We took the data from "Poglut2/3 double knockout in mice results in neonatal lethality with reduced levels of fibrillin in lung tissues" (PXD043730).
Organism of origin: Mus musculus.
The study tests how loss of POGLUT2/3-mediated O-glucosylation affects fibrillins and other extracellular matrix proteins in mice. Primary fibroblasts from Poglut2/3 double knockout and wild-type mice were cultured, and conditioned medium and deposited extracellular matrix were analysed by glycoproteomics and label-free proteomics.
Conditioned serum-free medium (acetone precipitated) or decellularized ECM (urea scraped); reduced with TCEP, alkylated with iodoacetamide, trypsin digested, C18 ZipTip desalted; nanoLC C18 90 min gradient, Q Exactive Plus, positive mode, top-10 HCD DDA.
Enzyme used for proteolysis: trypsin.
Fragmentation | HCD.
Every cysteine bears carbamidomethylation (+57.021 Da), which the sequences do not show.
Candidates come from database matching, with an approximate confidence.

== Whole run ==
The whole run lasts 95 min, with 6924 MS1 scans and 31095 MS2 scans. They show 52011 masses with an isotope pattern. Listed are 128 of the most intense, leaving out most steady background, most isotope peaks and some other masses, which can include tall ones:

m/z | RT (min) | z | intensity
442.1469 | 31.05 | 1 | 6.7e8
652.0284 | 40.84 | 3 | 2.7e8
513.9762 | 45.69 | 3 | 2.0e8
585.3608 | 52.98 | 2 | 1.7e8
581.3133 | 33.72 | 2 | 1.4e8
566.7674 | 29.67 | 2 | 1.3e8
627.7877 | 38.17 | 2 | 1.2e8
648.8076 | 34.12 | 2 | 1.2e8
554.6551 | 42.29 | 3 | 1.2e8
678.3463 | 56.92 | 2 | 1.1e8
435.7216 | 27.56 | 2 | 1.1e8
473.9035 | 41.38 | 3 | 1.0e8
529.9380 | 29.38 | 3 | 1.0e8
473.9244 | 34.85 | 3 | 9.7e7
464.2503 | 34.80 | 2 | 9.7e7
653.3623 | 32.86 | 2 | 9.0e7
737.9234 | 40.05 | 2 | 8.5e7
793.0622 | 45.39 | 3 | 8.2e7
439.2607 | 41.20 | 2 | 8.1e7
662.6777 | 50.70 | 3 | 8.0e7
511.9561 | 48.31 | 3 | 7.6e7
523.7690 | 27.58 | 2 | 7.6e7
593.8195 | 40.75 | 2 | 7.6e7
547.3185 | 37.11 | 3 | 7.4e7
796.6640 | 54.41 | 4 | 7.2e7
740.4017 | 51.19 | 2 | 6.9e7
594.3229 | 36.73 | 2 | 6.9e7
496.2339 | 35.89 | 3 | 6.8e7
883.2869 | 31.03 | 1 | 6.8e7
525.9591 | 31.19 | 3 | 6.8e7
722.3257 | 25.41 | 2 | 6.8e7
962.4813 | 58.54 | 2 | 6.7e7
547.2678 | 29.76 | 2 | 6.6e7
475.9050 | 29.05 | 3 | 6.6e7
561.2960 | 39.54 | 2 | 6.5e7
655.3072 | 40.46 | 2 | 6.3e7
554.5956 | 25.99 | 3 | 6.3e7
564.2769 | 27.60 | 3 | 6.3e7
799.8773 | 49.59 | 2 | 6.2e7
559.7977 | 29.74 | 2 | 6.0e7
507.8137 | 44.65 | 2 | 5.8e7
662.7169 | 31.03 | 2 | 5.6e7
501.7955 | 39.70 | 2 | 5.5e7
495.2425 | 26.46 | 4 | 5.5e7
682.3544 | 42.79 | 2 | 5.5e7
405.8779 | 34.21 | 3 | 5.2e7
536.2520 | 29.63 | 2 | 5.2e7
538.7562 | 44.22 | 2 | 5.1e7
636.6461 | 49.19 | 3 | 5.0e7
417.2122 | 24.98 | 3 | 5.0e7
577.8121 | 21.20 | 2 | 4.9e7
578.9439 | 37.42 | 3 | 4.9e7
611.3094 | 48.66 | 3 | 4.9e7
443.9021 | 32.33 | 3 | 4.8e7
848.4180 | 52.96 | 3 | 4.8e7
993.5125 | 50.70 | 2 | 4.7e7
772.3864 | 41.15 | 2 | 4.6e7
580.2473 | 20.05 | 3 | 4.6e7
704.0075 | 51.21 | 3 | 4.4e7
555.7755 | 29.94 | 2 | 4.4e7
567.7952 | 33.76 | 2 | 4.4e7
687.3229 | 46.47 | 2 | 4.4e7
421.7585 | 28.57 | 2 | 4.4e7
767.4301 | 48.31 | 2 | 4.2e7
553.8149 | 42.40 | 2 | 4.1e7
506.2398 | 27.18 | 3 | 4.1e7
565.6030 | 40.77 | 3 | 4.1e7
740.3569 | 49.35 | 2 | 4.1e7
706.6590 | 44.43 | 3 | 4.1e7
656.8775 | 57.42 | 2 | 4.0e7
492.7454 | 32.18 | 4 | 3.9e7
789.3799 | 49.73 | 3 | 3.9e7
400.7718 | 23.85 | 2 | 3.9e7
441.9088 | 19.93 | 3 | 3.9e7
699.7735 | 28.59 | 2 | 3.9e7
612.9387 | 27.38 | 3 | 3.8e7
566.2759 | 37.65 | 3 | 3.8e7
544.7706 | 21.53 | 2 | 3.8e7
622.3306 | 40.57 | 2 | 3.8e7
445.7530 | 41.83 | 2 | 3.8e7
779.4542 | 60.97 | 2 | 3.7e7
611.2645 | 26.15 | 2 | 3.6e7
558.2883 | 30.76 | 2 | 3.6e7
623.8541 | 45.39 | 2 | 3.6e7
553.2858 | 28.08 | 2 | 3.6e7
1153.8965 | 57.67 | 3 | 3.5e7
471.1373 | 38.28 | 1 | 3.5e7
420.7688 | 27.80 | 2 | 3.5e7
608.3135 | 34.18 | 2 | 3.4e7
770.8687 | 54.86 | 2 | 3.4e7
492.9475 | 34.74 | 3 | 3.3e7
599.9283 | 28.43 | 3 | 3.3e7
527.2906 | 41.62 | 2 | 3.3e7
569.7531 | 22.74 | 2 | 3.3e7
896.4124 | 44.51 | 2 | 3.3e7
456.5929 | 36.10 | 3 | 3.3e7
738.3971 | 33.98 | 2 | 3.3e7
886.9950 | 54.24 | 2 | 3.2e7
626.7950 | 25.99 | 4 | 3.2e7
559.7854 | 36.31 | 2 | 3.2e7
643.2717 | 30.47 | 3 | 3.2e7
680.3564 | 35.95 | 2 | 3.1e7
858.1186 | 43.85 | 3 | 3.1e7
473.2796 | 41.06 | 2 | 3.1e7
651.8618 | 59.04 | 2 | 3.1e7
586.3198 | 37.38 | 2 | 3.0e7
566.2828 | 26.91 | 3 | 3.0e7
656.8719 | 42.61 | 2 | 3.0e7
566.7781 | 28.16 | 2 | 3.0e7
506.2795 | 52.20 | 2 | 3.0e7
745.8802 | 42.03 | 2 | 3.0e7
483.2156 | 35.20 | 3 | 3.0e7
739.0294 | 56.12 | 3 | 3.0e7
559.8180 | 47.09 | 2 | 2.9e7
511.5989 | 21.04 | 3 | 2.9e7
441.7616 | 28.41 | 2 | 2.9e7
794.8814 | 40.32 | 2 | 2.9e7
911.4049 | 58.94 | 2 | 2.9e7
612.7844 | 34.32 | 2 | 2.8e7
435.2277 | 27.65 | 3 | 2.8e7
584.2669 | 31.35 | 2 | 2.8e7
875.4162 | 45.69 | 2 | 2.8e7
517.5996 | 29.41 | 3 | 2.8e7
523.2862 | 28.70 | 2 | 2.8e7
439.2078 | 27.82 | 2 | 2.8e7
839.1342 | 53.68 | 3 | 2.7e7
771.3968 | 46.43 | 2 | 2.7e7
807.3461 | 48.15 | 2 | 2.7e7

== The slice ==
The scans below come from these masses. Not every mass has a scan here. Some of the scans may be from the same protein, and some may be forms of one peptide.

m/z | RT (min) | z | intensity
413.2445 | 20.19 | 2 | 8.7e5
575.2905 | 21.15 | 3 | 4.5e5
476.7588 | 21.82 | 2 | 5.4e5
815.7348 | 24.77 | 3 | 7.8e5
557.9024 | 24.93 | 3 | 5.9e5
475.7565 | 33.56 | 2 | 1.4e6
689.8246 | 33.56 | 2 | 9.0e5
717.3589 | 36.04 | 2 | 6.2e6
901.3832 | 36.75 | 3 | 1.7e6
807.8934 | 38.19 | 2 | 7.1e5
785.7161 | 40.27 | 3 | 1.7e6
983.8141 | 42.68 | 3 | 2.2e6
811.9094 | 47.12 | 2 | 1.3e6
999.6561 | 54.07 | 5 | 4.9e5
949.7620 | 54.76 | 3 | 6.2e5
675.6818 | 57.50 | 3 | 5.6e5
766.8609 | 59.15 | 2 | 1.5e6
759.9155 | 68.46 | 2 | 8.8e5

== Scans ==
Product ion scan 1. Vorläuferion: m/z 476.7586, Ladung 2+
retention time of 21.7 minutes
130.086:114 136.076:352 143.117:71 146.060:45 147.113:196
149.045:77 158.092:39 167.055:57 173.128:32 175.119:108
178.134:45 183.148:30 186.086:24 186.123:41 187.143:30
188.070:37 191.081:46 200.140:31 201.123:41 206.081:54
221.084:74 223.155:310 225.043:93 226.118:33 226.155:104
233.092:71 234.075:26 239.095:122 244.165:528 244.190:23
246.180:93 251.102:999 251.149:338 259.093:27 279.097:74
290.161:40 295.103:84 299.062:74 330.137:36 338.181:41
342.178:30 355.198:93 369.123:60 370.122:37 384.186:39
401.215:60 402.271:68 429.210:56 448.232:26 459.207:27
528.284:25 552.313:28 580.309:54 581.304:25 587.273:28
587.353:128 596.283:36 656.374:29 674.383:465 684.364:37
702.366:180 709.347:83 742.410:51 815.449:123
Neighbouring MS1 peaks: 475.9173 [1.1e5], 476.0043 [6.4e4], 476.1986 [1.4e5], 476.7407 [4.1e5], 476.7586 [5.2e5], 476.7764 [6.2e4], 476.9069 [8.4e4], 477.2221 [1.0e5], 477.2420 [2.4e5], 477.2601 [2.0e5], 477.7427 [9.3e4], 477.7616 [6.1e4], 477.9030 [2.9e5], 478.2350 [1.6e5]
Labelled peaks: 147.113: y1 | 244.165: y2 | 702.366: y6 | 815.449: y7 | 251.149: b2 | 338.181: b3 | 580.309: b5 | 709.347: b6 | 130.086: y1-NH3 | 226.155: y2-H2O | 355.198: y3-H2O | 223.155: a2 | 552.313: a5 | 459.207: SLEE internal
What it could be: {"HLSLEEPK": "99%"}
Protein: Insulin-like growth factor-binding protein 2 (Igfbp2, P47877)

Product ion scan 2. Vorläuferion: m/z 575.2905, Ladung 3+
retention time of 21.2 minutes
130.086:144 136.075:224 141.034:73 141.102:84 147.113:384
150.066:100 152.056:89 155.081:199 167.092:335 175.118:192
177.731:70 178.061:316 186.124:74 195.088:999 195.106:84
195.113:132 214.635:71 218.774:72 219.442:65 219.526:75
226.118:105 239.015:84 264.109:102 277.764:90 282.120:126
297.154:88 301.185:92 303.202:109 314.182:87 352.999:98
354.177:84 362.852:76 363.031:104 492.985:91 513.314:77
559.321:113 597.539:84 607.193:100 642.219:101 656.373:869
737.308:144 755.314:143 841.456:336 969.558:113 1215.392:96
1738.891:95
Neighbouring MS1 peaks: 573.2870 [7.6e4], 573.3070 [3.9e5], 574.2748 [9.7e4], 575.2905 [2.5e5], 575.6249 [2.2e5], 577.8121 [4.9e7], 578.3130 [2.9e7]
Labelled peaks: 147.113: y1 | 303.202: y3 | 559.321: y6 | 656.373: y7 | 841.456: y9 | 195.088: b2 | 282.120: b3 | 755.314: b8 | 130.086: y1-NH3 | 264.109: b3-H2O | 737.308: b8-H2O | 167.092: a2 | 155.081: PG internal | 186.124: KG internal | 226.118: QP internal | 314.182: KGQ internal | 354.177: QPGA internal
What it could be: {"GHSGMDGLKGQPGAQGVK": "99%"}
Protein: Collagen alpha-2(I) chain (Col1a2, Q01149)

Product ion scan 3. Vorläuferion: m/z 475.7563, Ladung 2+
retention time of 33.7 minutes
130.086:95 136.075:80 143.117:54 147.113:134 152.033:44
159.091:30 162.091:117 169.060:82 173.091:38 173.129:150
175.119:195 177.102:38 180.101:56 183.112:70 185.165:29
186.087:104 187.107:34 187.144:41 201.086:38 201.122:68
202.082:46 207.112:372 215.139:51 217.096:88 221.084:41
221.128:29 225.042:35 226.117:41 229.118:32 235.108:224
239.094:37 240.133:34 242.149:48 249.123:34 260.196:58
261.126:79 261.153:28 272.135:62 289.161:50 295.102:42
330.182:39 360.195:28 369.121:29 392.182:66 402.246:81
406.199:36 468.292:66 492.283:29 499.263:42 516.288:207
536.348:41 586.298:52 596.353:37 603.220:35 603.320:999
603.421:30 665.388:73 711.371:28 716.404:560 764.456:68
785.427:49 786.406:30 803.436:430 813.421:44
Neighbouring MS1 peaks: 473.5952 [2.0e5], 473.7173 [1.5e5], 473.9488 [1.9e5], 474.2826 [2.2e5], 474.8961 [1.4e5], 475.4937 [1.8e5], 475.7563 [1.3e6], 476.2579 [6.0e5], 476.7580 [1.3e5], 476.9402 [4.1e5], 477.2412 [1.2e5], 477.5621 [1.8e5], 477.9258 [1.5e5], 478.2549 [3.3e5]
Labelled peaks: 147.113: y1 | 260.196: y2 | 716.404: y6 | 803.436: y7 | 235.108: b2 | 130.086: y1-NH3 | 785.427: y7-H2O | 786.406: y7-NH3 | 217.096: b2-H2O | 207.112: a2
What it could be: {"FSGQDRLK": "50%", "another sequence or form": "50%"}
Protein: Exocyst complex component 3-like protein 4 (Exoc3l4, Q6DIA2), if the peptide is right

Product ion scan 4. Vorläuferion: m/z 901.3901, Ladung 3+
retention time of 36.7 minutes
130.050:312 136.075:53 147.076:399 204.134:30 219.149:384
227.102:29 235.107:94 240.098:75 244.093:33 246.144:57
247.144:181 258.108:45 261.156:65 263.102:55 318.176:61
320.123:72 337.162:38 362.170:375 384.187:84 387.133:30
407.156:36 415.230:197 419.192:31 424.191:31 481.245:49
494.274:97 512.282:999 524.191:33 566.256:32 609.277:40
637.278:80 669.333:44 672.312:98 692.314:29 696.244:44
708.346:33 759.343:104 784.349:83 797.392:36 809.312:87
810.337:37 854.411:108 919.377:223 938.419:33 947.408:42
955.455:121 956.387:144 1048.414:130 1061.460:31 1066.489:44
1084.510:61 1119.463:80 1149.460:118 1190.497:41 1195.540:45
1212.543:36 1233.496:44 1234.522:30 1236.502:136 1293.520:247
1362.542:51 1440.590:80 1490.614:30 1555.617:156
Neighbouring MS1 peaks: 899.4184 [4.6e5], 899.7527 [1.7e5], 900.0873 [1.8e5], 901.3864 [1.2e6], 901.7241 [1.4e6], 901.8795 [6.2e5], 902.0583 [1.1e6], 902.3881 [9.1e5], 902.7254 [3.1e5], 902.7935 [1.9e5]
Labelled peaks: 147.076: y1 | 246.144: y2 | 669.333: y6 | 797.392: y8 | 854.411: y9 | 955.455: y10 | 1084.510: y11 | 1212.543: y12 | 947.408: y17^2 | 696.244: b6 | 809.312: b7 | 956.387: b8 | 1119.463: b9 | 1233.496: b10 | 1362.542: b11 | 1490.614: b12 | 130.050: y1-NH3 | 362.170: y7-NH3^2 | 419.192: y9-NH3^2 | 938.419: y10-NH3 | 1066.489: y11-H2O | 1195.540: y12-NH3 | 337.162: HAQ internal | 387.133: PEC internal | 407.156: YNE internal | 424.191: HAQS internal | 524.191: PECH internal | 637.278: PECHL internal | 784.349: PECHLF internal | 136.075: Imm-Y
What it could be: {"GDPECHLFYNEQQETGGAHAQSVQ": "99%"}
Protein: Insulin-like growth factor-binding protein 2 (Igfbp2, P47877)

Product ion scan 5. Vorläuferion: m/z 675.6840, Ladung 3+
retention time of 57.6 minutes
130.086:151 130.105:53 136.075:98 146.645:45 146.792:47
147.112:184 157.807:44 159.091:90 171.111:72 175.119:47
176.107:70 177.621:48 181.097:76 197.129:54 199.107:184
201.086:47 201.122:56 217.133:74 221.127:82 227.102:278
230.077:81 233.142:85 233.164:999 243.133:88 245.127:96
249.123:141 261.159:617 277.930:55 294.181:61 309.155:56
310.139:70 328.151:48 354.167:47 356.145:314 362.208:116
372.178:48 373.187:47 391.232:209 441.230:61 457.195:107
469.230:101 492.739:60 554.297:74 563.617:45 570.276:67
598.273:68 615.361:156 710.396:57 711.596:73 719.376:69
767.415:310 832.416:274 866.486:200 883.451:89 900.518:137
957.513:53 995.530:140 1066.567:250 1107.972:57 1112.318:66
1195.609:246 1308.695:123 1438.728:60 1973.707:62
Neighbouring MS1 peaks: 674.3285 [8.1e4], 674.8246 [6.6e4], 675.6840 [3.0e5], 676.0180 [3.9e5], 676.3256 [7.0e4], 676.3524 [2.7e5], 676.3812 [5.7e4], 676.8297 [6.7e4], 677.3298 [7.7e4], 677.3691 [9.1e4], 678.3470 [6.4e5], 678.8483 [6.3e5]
Labelled peaks: 147.112: y1 | 294.181: y2 | 391.232: y3 | 554.297: y4 | 710.396: y5 | 767.415: y6 | 866.486: y7 | 995.530: y8 | 1066.567: y9 | 1195.609: y10 | 1308.695: y11 | 719.376: y12^2 | 832.416: y14^2 | 261.159: b2 | 362.208: b3 | 130.086: y1-NH3 | 233.164: a2 | 171.111: TP-CO internal | 181.097: TP-H2O internal | 199.107: TP internal | 201.086: EA internal | 217.133: PF-CO internal | 221.127: FT-CO internal | 227.102: PE internal | 243.133: EL internal | 245.127: PF internal | 249.123: FT internal | 310.139: TPE-H2O internal | 328.151: TPE internal | 354.167: EEL-H2O internal | 356.145: PEE internal | 372.178: EEL internal | 457.195: TPEE internal | 469.230: PEEL internal | 598.273: PEELE internal | 136.075: Imm-Y
What it could be: {"IFTPEELEAEVGRYPFK": "99%"}
Protein: Heat shock 70 kDa protein 13 (Hspa13, Q8BM72)

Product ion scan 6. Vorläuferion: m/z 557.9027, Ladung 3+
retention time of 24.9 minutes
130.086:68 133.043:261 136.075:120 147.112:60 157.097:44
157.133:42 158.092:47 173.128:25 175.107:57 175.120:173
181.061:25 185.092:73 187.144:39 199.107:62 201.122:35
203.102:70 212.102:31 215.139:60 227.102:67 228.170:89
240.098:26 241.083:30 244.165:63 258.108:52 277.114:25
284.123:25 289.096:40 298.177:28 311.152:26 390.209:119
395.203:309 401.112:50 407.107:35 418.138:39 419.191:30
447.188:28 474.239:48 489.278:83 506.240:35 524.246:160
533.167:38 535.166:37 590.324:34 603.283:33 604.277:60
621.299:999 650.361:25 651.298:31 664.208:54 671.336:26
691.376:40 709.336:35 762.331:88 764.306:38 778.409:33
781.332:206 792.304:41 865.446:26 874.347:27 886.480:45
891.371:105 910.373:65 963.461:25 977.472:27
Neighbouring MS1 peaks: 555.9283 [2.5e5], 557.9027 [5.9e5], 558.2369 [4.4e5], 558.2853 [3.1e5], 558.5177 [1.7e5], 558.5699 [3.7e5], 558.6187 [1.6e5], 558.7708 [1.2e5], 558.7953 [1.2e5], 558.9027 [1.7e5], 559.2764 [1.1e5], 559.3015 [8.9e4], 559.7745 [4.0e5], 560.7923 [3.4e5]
Labelled peaks: 175.120: y1 | 395.203: y3 | 524.246: y4 | 621.299: y5 | 311.152: y5^2 | 781.332: y6 | 910.373: y7 | 228.170: b2 | 474.239: b4 | 762.331: b6 | 891.371: b7 | 158.092: y1-NH3 | 506.240: y4-H2O | 603.283: y5-H2O | 604.277: y5-NH3 | 764.306: y6-NH3 | 874.347: b7-NH3 | 199.107: PE-CO internal | 227.102: PE internal | 240.098: QE-H2O internal | 258.108: QE internal | 284.123: PEG internal | 289.096: CQ internal | 407.107: MDC internal | 418.138: CQE internal | 447.188: PEGY internal | 533.167: DCQE internal | 535.166: MDCQ internal | 133.043: Imm-C(cam) | 136.075: Imm-Y
What it could be: {"VKMDCQECPEGYR": "99%"}
Protein: Filamin-A (Flna, Q8BTM8)

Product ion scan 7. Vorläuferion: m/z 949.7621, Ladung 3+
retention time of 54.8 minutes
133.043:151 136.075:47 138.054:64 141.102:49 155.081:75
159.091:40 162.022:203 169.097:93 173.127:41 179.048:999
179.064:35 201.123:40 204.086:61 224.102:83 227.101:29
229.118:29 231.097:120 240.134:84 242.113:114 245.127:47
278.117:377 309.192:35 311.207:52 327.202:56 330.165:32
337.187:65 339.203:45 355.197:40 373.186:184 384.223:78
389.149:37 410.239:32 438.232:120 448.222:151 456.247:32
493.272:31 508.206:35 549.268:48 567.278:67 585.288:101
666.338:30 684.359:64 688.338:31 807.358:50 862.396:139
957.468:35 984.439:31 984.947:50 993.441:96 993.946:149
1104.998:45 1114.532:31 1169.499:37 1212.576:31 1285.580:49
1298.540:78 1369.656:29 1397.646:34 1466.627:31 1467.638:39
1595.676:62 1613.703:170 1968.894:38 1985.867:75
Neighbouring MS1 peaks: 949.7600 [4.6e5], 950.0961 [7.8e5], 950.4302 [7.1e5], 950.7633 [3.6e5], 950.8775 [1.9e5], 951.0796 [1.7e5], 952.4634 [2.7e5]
Labelled peaks: 179.048: y1 | 278.117: y2 | 508.206: y4 | 862.396: y8 | 1169.499: b10 | 1298.540: b11 | 1466.627: b13 | 1613.703: b14 | 807.358: b14^2 | 1985.867: b17 | 993.441: b17^2 | 1285.580: b23^2 | 389.149: y3-H2O | 1595.676: b14-H2O | 984.439: b17-H2O^2 | 1104.998: b20-H2O^2 | 141.102: PA-CO internal | 155.081: PG internal | 169.097: PA internal | 173.127: SI-CO internal | 201.123: SI internal | 224.102: PGS-H2O internal | 227.101: EP internal | 229.118: EV internal | 231.097: TE internal | 242.113: PGS internal | 245.127: FP internal | 330.165: TEV internal | 355.197: PGSI internal | 373.186: PFQ internal | 456.247: PGSIT internal | 585.288: PGSITE internal | 133.043: Imm-C(cam) | 159.091: Imm-W | 984.947: b17-H2O^2 13C | 993.946: b17^2 13C | 1467.638: b13 13C
What it could be: {"EDGTWGTEHREPAFPFQPGSITEVC": "90%"}
Protein: Galectin-1 (Lgals1, P16045)

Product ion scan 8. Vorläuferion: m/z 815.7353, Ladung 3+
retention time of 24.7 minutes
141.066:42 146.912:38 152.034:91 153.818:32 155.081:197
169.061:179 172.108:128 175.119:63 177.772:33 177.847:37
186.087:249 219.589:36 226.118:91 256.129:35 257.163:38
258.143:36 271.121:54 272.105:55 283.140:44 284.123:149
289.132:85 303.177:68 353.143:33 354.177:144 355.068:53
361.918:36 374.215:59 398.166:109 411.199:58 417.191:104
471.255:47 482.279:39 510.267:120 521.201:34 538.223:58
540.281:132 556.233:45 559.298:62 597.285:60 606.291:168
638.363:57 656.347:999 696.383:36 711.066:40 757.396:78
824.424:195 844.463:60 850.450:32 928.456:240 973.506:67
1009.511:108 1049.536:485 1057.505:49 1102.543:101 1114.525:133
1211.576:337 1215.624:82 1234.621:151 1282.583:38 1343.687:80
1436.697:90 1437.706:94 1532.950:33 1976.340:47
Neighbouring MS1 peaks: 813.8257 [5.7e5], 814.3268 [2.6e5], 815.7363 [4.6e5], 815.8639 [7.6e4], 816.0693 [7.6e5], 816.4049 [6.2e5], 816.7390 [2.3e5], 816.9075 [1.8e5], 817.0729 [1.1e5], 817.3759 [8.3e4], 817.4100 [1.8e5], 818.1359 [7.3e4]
Labelled peaks: 175.119: y1 | 303.177: y3 | 374.215: y4 | 559.298: y6 | 656.347: y7 | 757.396: y8 | 928.456: y10 | 1057.505: y11 | 1114.525: y12 | 1211.576: y13 | 606.291: y13^2 | 1436.697: y16 | 186.087: b2 | 283.140: b3 | 411.199: b5 | 1009.511: b11 | 1234.621: b14 | 597.285: y13-H2O^2 | 169.061: b2-NH3 | 155.081: PG internal | 226.118: QP internal | 256.129: GTP internal | 284.123: GEP internal | 354.177: QPGA internal | 398.166: PGEN internal | 510.267: PGAQGV internal | 556.233: PGENGT internal | 1437.706: y16 13C
What it could be: {"GQPGAQGVKGEPGAPGENGTPGQAGAR": "99%"}
Protein: Collagen alpha-2(I) chain (Col1a2, Q01149)

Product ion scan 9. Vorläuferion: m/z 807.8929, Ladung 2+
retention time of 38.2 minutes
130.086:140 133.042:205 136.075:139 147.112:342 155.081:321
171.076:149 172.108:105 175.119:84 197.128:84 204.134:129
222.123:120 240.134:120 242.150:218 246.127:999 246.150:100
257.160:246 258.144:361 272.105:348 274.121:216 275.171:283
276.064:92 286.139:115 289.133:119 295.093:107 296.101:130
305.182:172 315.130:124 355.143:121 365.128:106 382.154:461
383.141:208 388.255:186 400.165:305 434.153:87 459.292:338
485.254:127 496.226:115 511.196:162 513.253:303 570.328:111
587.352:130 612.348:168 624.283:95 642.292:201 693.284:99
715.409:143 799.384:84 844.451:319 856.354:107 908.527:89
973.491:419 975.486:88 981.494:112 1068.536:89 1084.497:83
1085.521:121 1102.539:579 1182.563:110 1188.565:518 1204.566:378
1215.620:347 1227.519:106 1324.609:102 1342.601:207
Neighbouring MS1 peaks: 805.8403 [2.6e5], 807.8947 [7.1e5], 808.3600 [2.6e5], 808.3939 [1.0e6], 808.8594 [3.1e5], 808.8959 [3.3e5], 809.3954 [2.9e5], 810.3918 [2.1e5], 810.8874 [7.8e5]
Labelled peaks: 147.112: y1 | 275.171: y2 | 388.255: y3 | 459.292: y4 | 587.352: y5 | 715.409: y6 | 844.451: y7 | 973.491: y8 | 1102.539: y9 | 1215.620: y10 | 289.133: b2 | 400.165: b3 | 513.253: b4 | 642.292: b5 | 1227.519: b10 | 130.086: y1-NH3 | 257.160: y2-H2O | 258.144: y2-NH3 | 570.328: y5-NH3 | 1085.521: y9-NH3 | 272.105: b2-NH3 | 382.154: b3-H2O | 383.141: b3-NH3 | 496.226: b4-NH3 | 624.283: b5-H2O | 133.042: a1 | 485.254: a4 | 799.384: parent-NH3^2 | 240.134: KQ(-17.03) internal | 242.150: LQ internal
What it could be: {"CKQ(-17.03)LEEEQQALQK": "90%"}
Protein: Tropomyosin beta chain (Tpm2, P58774)

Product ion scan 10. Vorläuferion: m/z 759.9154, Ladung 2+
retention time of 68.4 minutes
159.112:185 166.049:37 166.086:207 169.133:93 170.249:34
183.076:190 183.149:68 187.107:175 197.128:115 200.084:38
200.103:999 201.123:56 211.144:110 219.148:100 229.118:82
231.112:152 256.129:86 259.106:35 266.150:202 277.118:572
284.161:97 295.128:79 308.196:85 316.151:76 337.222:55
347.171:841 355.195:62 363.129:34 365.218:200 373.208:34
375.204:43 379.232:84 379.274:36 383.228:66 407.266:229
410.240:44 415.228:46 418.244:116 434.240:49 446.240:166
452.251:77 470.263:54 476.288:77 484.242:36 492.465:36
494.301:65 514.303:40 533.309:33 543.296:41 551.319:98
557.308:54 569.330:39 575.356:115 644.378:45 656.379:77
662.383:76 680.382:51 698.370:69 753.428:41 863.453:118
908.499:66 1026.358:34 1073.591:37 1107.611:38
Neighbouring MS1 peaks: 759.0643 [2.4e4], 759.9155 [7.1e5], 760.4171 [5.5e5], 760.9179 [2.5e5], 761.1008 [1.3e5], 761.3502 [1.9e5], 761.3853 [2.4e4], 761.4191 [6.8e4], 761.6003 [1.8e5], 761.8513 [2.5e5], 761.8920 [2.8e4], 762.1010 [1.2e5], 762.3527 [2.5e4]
Labelled peaks: no ion series assigned
What it could be: not identified

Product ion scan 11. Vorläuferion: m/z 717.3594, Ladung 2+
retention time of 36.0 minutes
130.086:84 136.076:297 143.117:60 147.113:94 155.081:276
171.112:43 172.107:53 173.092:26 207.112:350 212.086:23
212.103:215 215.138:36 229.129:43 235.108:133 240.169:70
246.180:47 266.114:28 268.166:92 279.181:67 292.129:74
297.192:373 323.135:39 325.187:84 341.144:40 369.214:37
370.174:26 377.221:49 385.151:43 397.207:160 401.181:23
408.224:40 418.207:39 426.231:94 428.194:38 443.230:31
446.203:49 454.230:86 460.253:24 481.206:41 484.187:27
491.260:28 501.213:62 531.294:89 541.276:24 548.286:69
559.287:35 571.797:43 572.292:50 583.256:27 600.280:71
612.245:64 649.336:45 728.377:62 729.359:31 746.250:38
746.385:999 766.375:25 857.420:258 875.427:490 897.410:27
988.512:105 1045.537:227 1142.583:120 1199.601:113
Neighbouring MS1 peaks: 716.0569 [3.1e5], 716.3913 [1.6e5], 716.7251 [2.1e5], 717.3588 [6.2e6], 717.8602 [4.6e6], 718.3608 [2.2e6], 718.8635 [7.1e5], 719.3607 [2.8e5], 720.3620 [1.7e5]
Labelled peaks: 147.113: y1 | 246.180: y2 | 377.221: y3 | 491.260: y4 | 548.286: y5 | 649.336: y6 | 746.385: y7 | 875.427: y8 | 988.512: y9 | 1045.537: y10 | 1142.583: y11 | 571.797: y11^2 | 1199.601: y12 | 235.108: b2 | 292.129: b3 | 446.203: b5 | 559.287: b6 | 130.086: y1-NH3 | 728.377: y7-H2O | 729.359: y7-NH3 | 857.420: y8-H2O | 428.194: b5-H2O | 541.276: b6-H2O | 207.112: a2 | 418.207: a5 | 531.294: a6 | 143.117: GI-CO internal | 155.081: GP internal | 171.112: GI internal | 212.103: GPG internal | 268.166: PGI internal | 325.187: GPGI internal | 370.174: PTGN internal | 397.207: PGIE internal | 501.213: PTGNM internal | 600.280: PTGNMV internal | 136.076: Imm-Y
What it could be: {"AYGPGIEPTGNMVK": "99%"}
Protein: Filamin-A (Flna, Q8BTM8)

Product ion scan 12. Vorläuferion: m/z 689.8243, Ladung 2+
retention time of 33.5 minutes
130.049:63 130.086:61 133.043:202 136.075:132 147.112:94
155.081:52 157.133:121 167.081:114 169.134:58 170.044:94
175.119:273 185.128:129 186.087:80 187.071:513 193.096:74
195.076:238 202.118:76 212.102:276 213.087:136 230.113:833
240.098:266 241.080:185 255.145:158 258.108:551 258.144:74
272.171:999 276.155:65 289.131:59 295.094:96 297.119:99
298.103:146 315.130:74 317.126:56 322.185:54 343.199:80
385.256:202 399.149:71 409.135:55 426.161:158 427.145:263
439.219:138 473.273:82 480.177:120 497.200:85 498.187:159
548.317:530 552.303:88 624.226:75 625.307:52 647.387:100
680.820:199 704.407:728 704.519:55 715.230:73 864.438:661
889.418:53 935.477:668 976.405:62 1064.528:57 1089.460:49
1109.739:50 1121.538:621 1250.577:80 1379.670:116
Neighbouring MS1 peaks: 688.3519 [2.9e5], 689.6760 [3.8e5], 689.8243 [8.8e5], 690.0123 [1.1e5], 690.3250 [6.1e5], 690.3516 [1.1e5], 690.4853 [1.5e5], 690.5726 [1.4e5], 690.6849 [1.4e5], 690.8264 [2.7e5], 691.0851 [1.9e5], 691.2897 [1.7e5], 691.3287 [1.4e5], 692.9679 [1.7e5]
Labelled peaks: 175.119: y1 | 272.171: y2 | 385.256: y3 | 548.317: y4 | 647.387: y5 | 704.407: y6 | 864.438: y7 | 935.477: y8 | 1121.538: y10 | 1250.577: y11 | 258.108: b2 | 315.130: b3 | 255.145: y2-NH3 | 240.098: b2-H2O | 241.080: b2-NH3 | 297.119: b3-H2O | 298.103: b3-NH3 | 426.161: b4-H2O | 427.145: b4-NH3 | 497.200: b5-H2O | 498.187: b5-NH3 | 715.230: b7-NH3 | 1089.460: b10-H2O | 230.113: a2 | 680.820: parent-H2O^2 | 187.071: EG internal | 317.126: CGV internal | 473.273: VYIP internal | 133.043: Imm-C(cam) | 136.075: Imm-Y
What it could be: {"QEGEACGVYIPR": "99%"}
Protein: Insulin-like growth factor-binding protein 2 (Igfbp2, P47877)

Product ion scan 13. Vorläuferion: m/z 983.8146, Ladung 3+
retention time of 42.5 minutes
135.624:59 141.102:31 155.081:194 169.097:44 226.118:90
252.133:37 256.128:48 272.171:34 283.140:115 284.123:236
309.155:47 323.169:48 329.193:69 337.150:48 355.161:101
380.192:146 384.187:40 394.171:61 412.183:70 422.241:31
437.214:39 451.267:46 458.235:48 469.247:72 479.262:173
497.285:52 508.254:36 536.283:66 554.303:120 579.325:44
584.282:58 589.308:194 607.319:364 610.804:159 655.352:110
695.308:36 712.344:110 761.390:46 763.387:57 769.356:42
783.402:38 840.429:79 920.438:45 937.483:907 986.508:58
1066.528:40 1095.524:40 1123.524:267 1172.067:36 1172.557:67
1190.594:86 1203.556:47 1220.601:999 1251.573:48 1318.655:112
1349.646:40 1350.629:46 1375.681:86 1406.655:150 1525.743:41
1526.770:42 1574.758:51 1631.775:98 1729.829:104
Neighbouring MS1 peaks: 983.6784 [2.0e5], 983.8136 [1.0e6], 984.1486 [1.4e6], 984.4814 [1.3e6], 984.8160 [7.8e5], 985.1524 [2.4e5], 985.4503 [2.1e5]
Labelled peaks: 272.171: y2 | 329.193: y3 | 497.285: y5 | 554.303: y6 | 655.352: y7 | 783.402: y8 | 840.429: y9 | 937.483: y10 | 469.247: y10^2 | 1066.528: y11 | 1220.601: y13 | 610.804: y13^2 | 1349.646: y14 | 1406.655: y15 | 1574.758: y17 | 1631.775: y18 | 1123.524: y24^2 | 1172.067: y25^2 | 155.081: b2 | 252.133: b3 | 309.155: b4 | 380.192: b5 | 479.262: b6 | 536.283: b7 | 607.319: b8 | 761.390: b10 | 986.508: b12 | 1190.594: b14 | 1318.655: b15 | 1375.681: b16 | 1729.829: b20 | 589.308: b8-H2O | 1525.743: b18-H2O | 451.267: a6 | 579.325: a8 | 141.102: AP-CO internal | 169.097: AP internal | 226.118: PQ internal | 256.128: TGP internal | 283.140: GPQ internal | 284.123: GEP internal | 323.169: PPGA internal | 355.161: PAGE internal | 384.187: PGQT internal | 412.183: EPGQ internal | 422.241: PPGAV internal | 437.214: PGPQG internal | 584.282: PGPQGF internal
What it could be: {"GPPGAVGAPGPQGFQGPAGEPGEPGQTGPAGPR": "99%"}
Protein: Collagen alpha-2(I) chain (Col1a2, Q01149)

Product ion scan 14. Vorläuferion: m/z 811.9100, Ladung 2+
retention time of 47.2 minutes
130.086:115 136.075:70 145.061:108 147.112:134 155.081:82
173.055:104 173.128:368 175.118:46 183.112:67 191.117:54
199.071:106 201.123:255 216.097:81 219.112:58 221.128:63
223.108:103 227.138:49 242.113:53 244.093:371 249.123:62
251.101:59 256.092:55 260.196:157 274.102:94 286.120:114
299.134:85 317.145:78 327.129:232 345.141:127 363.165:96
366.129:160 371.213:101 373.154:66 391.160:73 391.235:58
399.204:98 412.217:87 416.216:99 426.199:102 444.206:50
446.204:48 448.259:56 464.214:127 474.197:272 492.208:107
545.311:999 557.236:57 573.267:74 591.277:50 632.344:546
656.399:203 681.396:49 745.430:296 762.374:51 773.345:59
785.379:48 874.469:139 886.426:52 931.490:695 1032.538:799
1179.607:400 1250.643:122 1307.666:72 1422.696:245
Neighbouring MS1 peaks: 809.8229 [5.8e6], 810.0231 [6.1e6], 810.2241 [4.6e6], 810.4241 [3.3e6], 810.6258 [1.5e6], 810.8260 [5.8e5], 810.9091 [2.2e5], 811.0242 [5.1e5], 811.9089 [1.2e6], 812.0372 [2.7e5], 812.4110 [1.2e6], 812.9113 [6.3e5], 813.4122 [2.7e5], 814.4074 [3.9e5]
Labelled peaks: 175.118: y1 | 1032.538: y9 | 1179.607: y10 | 1307.666: y11 | 444.206: b4 | 591.277: b5 | 199.071: b2-H2O | 426.199: b4-H2O | 573.267: b5-H2O | 773.345: b7-NH3 | 416.216: a4
What it could be: {"ESVQFAQSNLTKDR": "65%", "another sequence or form": "35%"}
Protein: Potassium voltage-gated channel subfamily KQT member 5 (Kcnq5, Q9JK45), if the peptide is right

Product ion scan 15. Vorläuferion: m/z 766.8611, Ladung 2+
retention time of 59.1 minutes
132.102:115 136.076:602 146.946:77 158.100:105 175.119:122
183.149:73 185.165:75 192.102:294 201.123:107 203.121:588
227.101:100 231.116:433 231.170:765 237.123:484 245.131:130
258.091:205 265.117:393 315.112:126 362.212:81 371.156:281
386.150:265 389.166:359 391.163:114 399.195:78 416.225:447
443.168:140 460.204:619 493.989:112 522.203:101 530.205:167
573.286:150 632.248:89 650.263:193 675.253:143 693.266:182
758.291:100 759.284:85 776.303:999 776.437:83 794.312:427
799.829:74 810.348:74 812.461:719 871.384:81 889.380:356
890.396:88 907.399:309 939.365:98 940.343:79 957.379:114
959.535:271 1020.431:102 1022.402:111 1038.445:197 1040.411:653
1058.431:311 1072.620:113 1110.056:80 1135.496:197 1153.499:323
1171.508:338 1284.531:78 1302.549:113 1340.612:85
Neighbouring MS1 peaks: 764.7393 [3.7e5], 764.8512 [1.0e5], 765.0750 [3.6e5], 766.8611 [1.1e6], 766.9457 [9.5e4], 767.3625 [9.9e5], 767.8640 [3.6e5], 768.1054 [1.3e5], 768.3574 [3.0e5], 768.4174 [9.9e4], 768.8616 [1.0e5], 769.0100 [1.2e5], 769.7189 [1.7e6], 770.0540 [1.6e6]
Labelled peaks: 132.102: y1 | 231.170: y2 | 362.212: y3 | 265.117: b2 | 522.203: b4 | 650.263: b6 | 794.312: b8 | 957.379: b9 | 1058.431: b10 | 1171.508: b11 | 1302.549: b12 | 632.248: b6-H2O | 776.303: b8-H2O | 939.365: b9-H2O | 1040.411: b10-H2O | 1153.499: b11-H2O | 1284.531: b12-H2O | 237.123: a2 | 203.121: MV-CO internal | 231.116: MV internal | 245.131: IM internal | 258.091: PC internal | 315.112: PCG internal | 386.150: PCGA internal | 443.168: PCGAG internal | 530.205: PCGAGS internal | 136.076: Imm-Y
What it could be: {"YTPCGAGSYTIMVL": "99%"}
Protein: Filamin-A (Flna, Q8BTM8)

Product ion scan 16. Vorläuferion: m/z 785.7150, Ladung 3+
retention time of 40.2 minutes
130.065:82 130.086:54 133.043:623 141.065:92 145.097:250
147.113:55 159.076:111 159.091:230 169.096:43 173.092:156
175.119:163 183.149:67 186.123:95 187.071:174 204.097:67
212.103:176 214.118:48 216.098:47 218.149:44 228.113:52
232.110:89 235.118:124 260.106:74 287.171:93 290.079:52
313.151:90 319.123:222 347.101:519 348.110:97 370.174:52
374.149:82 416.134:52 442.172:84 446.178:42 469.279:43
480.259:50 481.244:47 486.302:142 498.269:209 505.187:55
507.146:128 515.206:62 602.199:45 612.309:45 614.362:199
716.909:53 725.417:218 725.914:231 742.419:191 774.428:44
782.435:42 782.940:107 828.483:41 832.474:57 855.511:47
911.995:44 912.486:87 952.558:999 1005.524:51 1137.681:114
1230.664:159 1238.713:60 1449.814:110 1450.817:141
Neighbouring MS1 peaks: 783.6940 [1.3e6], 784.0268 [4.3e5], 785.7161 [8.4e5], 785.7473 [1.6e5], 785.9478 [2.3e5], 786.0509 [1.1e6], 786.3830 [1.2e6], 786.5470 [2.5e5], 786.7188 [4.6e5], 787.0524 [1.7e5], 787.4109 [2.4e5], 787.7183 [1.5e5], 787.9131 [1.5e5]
Labelled peaks: 175.119: y1 | 486.302: y4 | 614.362: y6 | 742.419: y7 | 855.511: y8 | 952.558: y9 | 1137.681: y11 | 1238.713: y12 | 1449.814: y14 | 725.417: y14^2 | 782.435: y15^2 | 187.071: b2 | 347.101: b3 | 186.123: y3-H2O^2 | 469.279: y4-NH3 | 159.076: a2 | 169.096: AP internal | 212.103: NP internal | 214.118: VN internal | 216.098: NT internal | 232.110: CV-CO internal | 260.106: CV internal | 287.171: TGK internal | 290.079: EC internal | 313.151: PNT internal | 370.174: PNTG internal | 374.149: CVN internal | 498.269: PNTGK internal | 507.146: CWC internal | 133.043: Imm-C(cam) | 159.091: Imm-W | 725.914: y14^2 13C | 1450.817: y14 13C
What it could be: {"GECWCVNPNTGKPIQGAPTIR": "99%"}
Protein: Insulin-like growth factor-binding protein 2 (Igfbp2, P47877)

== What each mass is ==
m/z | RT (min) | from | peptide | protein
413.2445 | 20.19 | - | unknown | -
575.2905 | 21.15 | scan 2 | GHSGMDGLKGQPGAQGVK | Col1a2
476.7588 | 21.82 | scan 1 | HLSLEEPK | Igfbp2
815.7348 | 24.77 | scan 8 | GQPGAQGVKGEPGAPGENGTPGQAGAR | Col1a2
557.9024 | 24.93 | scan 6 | VKMDCQECPEGYR | Flna
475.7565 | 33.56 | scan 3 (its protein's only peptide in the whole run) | FSGQDRLK (only a guess) | Exoc3l4, if the peptide is right (rests on one peptide)
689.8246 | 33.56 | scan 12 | QEGEACGVYIPR | Igfbp2
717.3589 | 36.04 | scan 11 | AYGPGIEPTGNMVK | Flna
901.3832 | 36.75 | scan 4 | GDPECHLFYNEQQETGGAHAQSVQ | Igfbp2
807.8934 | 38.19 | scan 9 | CKQ(-17.03)LEEEQQALQK | Tpm2
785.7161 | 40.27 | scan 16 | GECWCVNPNTGKPIQGAPTIR | Igfbp2
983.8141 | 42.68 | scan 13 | GPPGAVGAPGPQGFQGPAGEPGEPGQTGPAGPR | Col1a2
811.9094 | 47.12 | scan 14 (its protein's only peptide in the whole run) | ESVQFAQSNLTKDR (uncertain) | Kcnq5, if the peptide is right (rests on one peptide)
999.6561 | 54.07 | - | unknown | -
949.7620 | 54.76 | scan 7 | EDGTWGTEHREPAFPFQPGSITEVC | Lgals1
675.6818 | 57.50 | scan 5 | IFTPEELEAEVGRYPFK | Hspa13
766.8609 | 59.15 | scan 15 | YTPCGAGSYTIMVL | Flna
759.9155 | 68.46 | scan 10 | unknown | -

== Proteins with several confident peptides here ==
- Scans 1, 4, 12 and 16: 4 peptides of Insulin-like growth factor-binding protein 2 (Igfbp2, P47877). These scans cover residues 77-88, 189-196 and 261-305 of its 305 residues.
- Scans 2, 8 and 13: 3 peptides of Collagen alpha-2(I) chain (Col1a2, Q01149). These scans cover residues 106-138 and 187-222 of its 1372 residues.
- Scans 6, 11 and 15: 3 peptides of Filamin-A (Flna, Q8BTM8). These scans cover residues 286-299, 838-851 and 2472-2484 of its 2647 residues.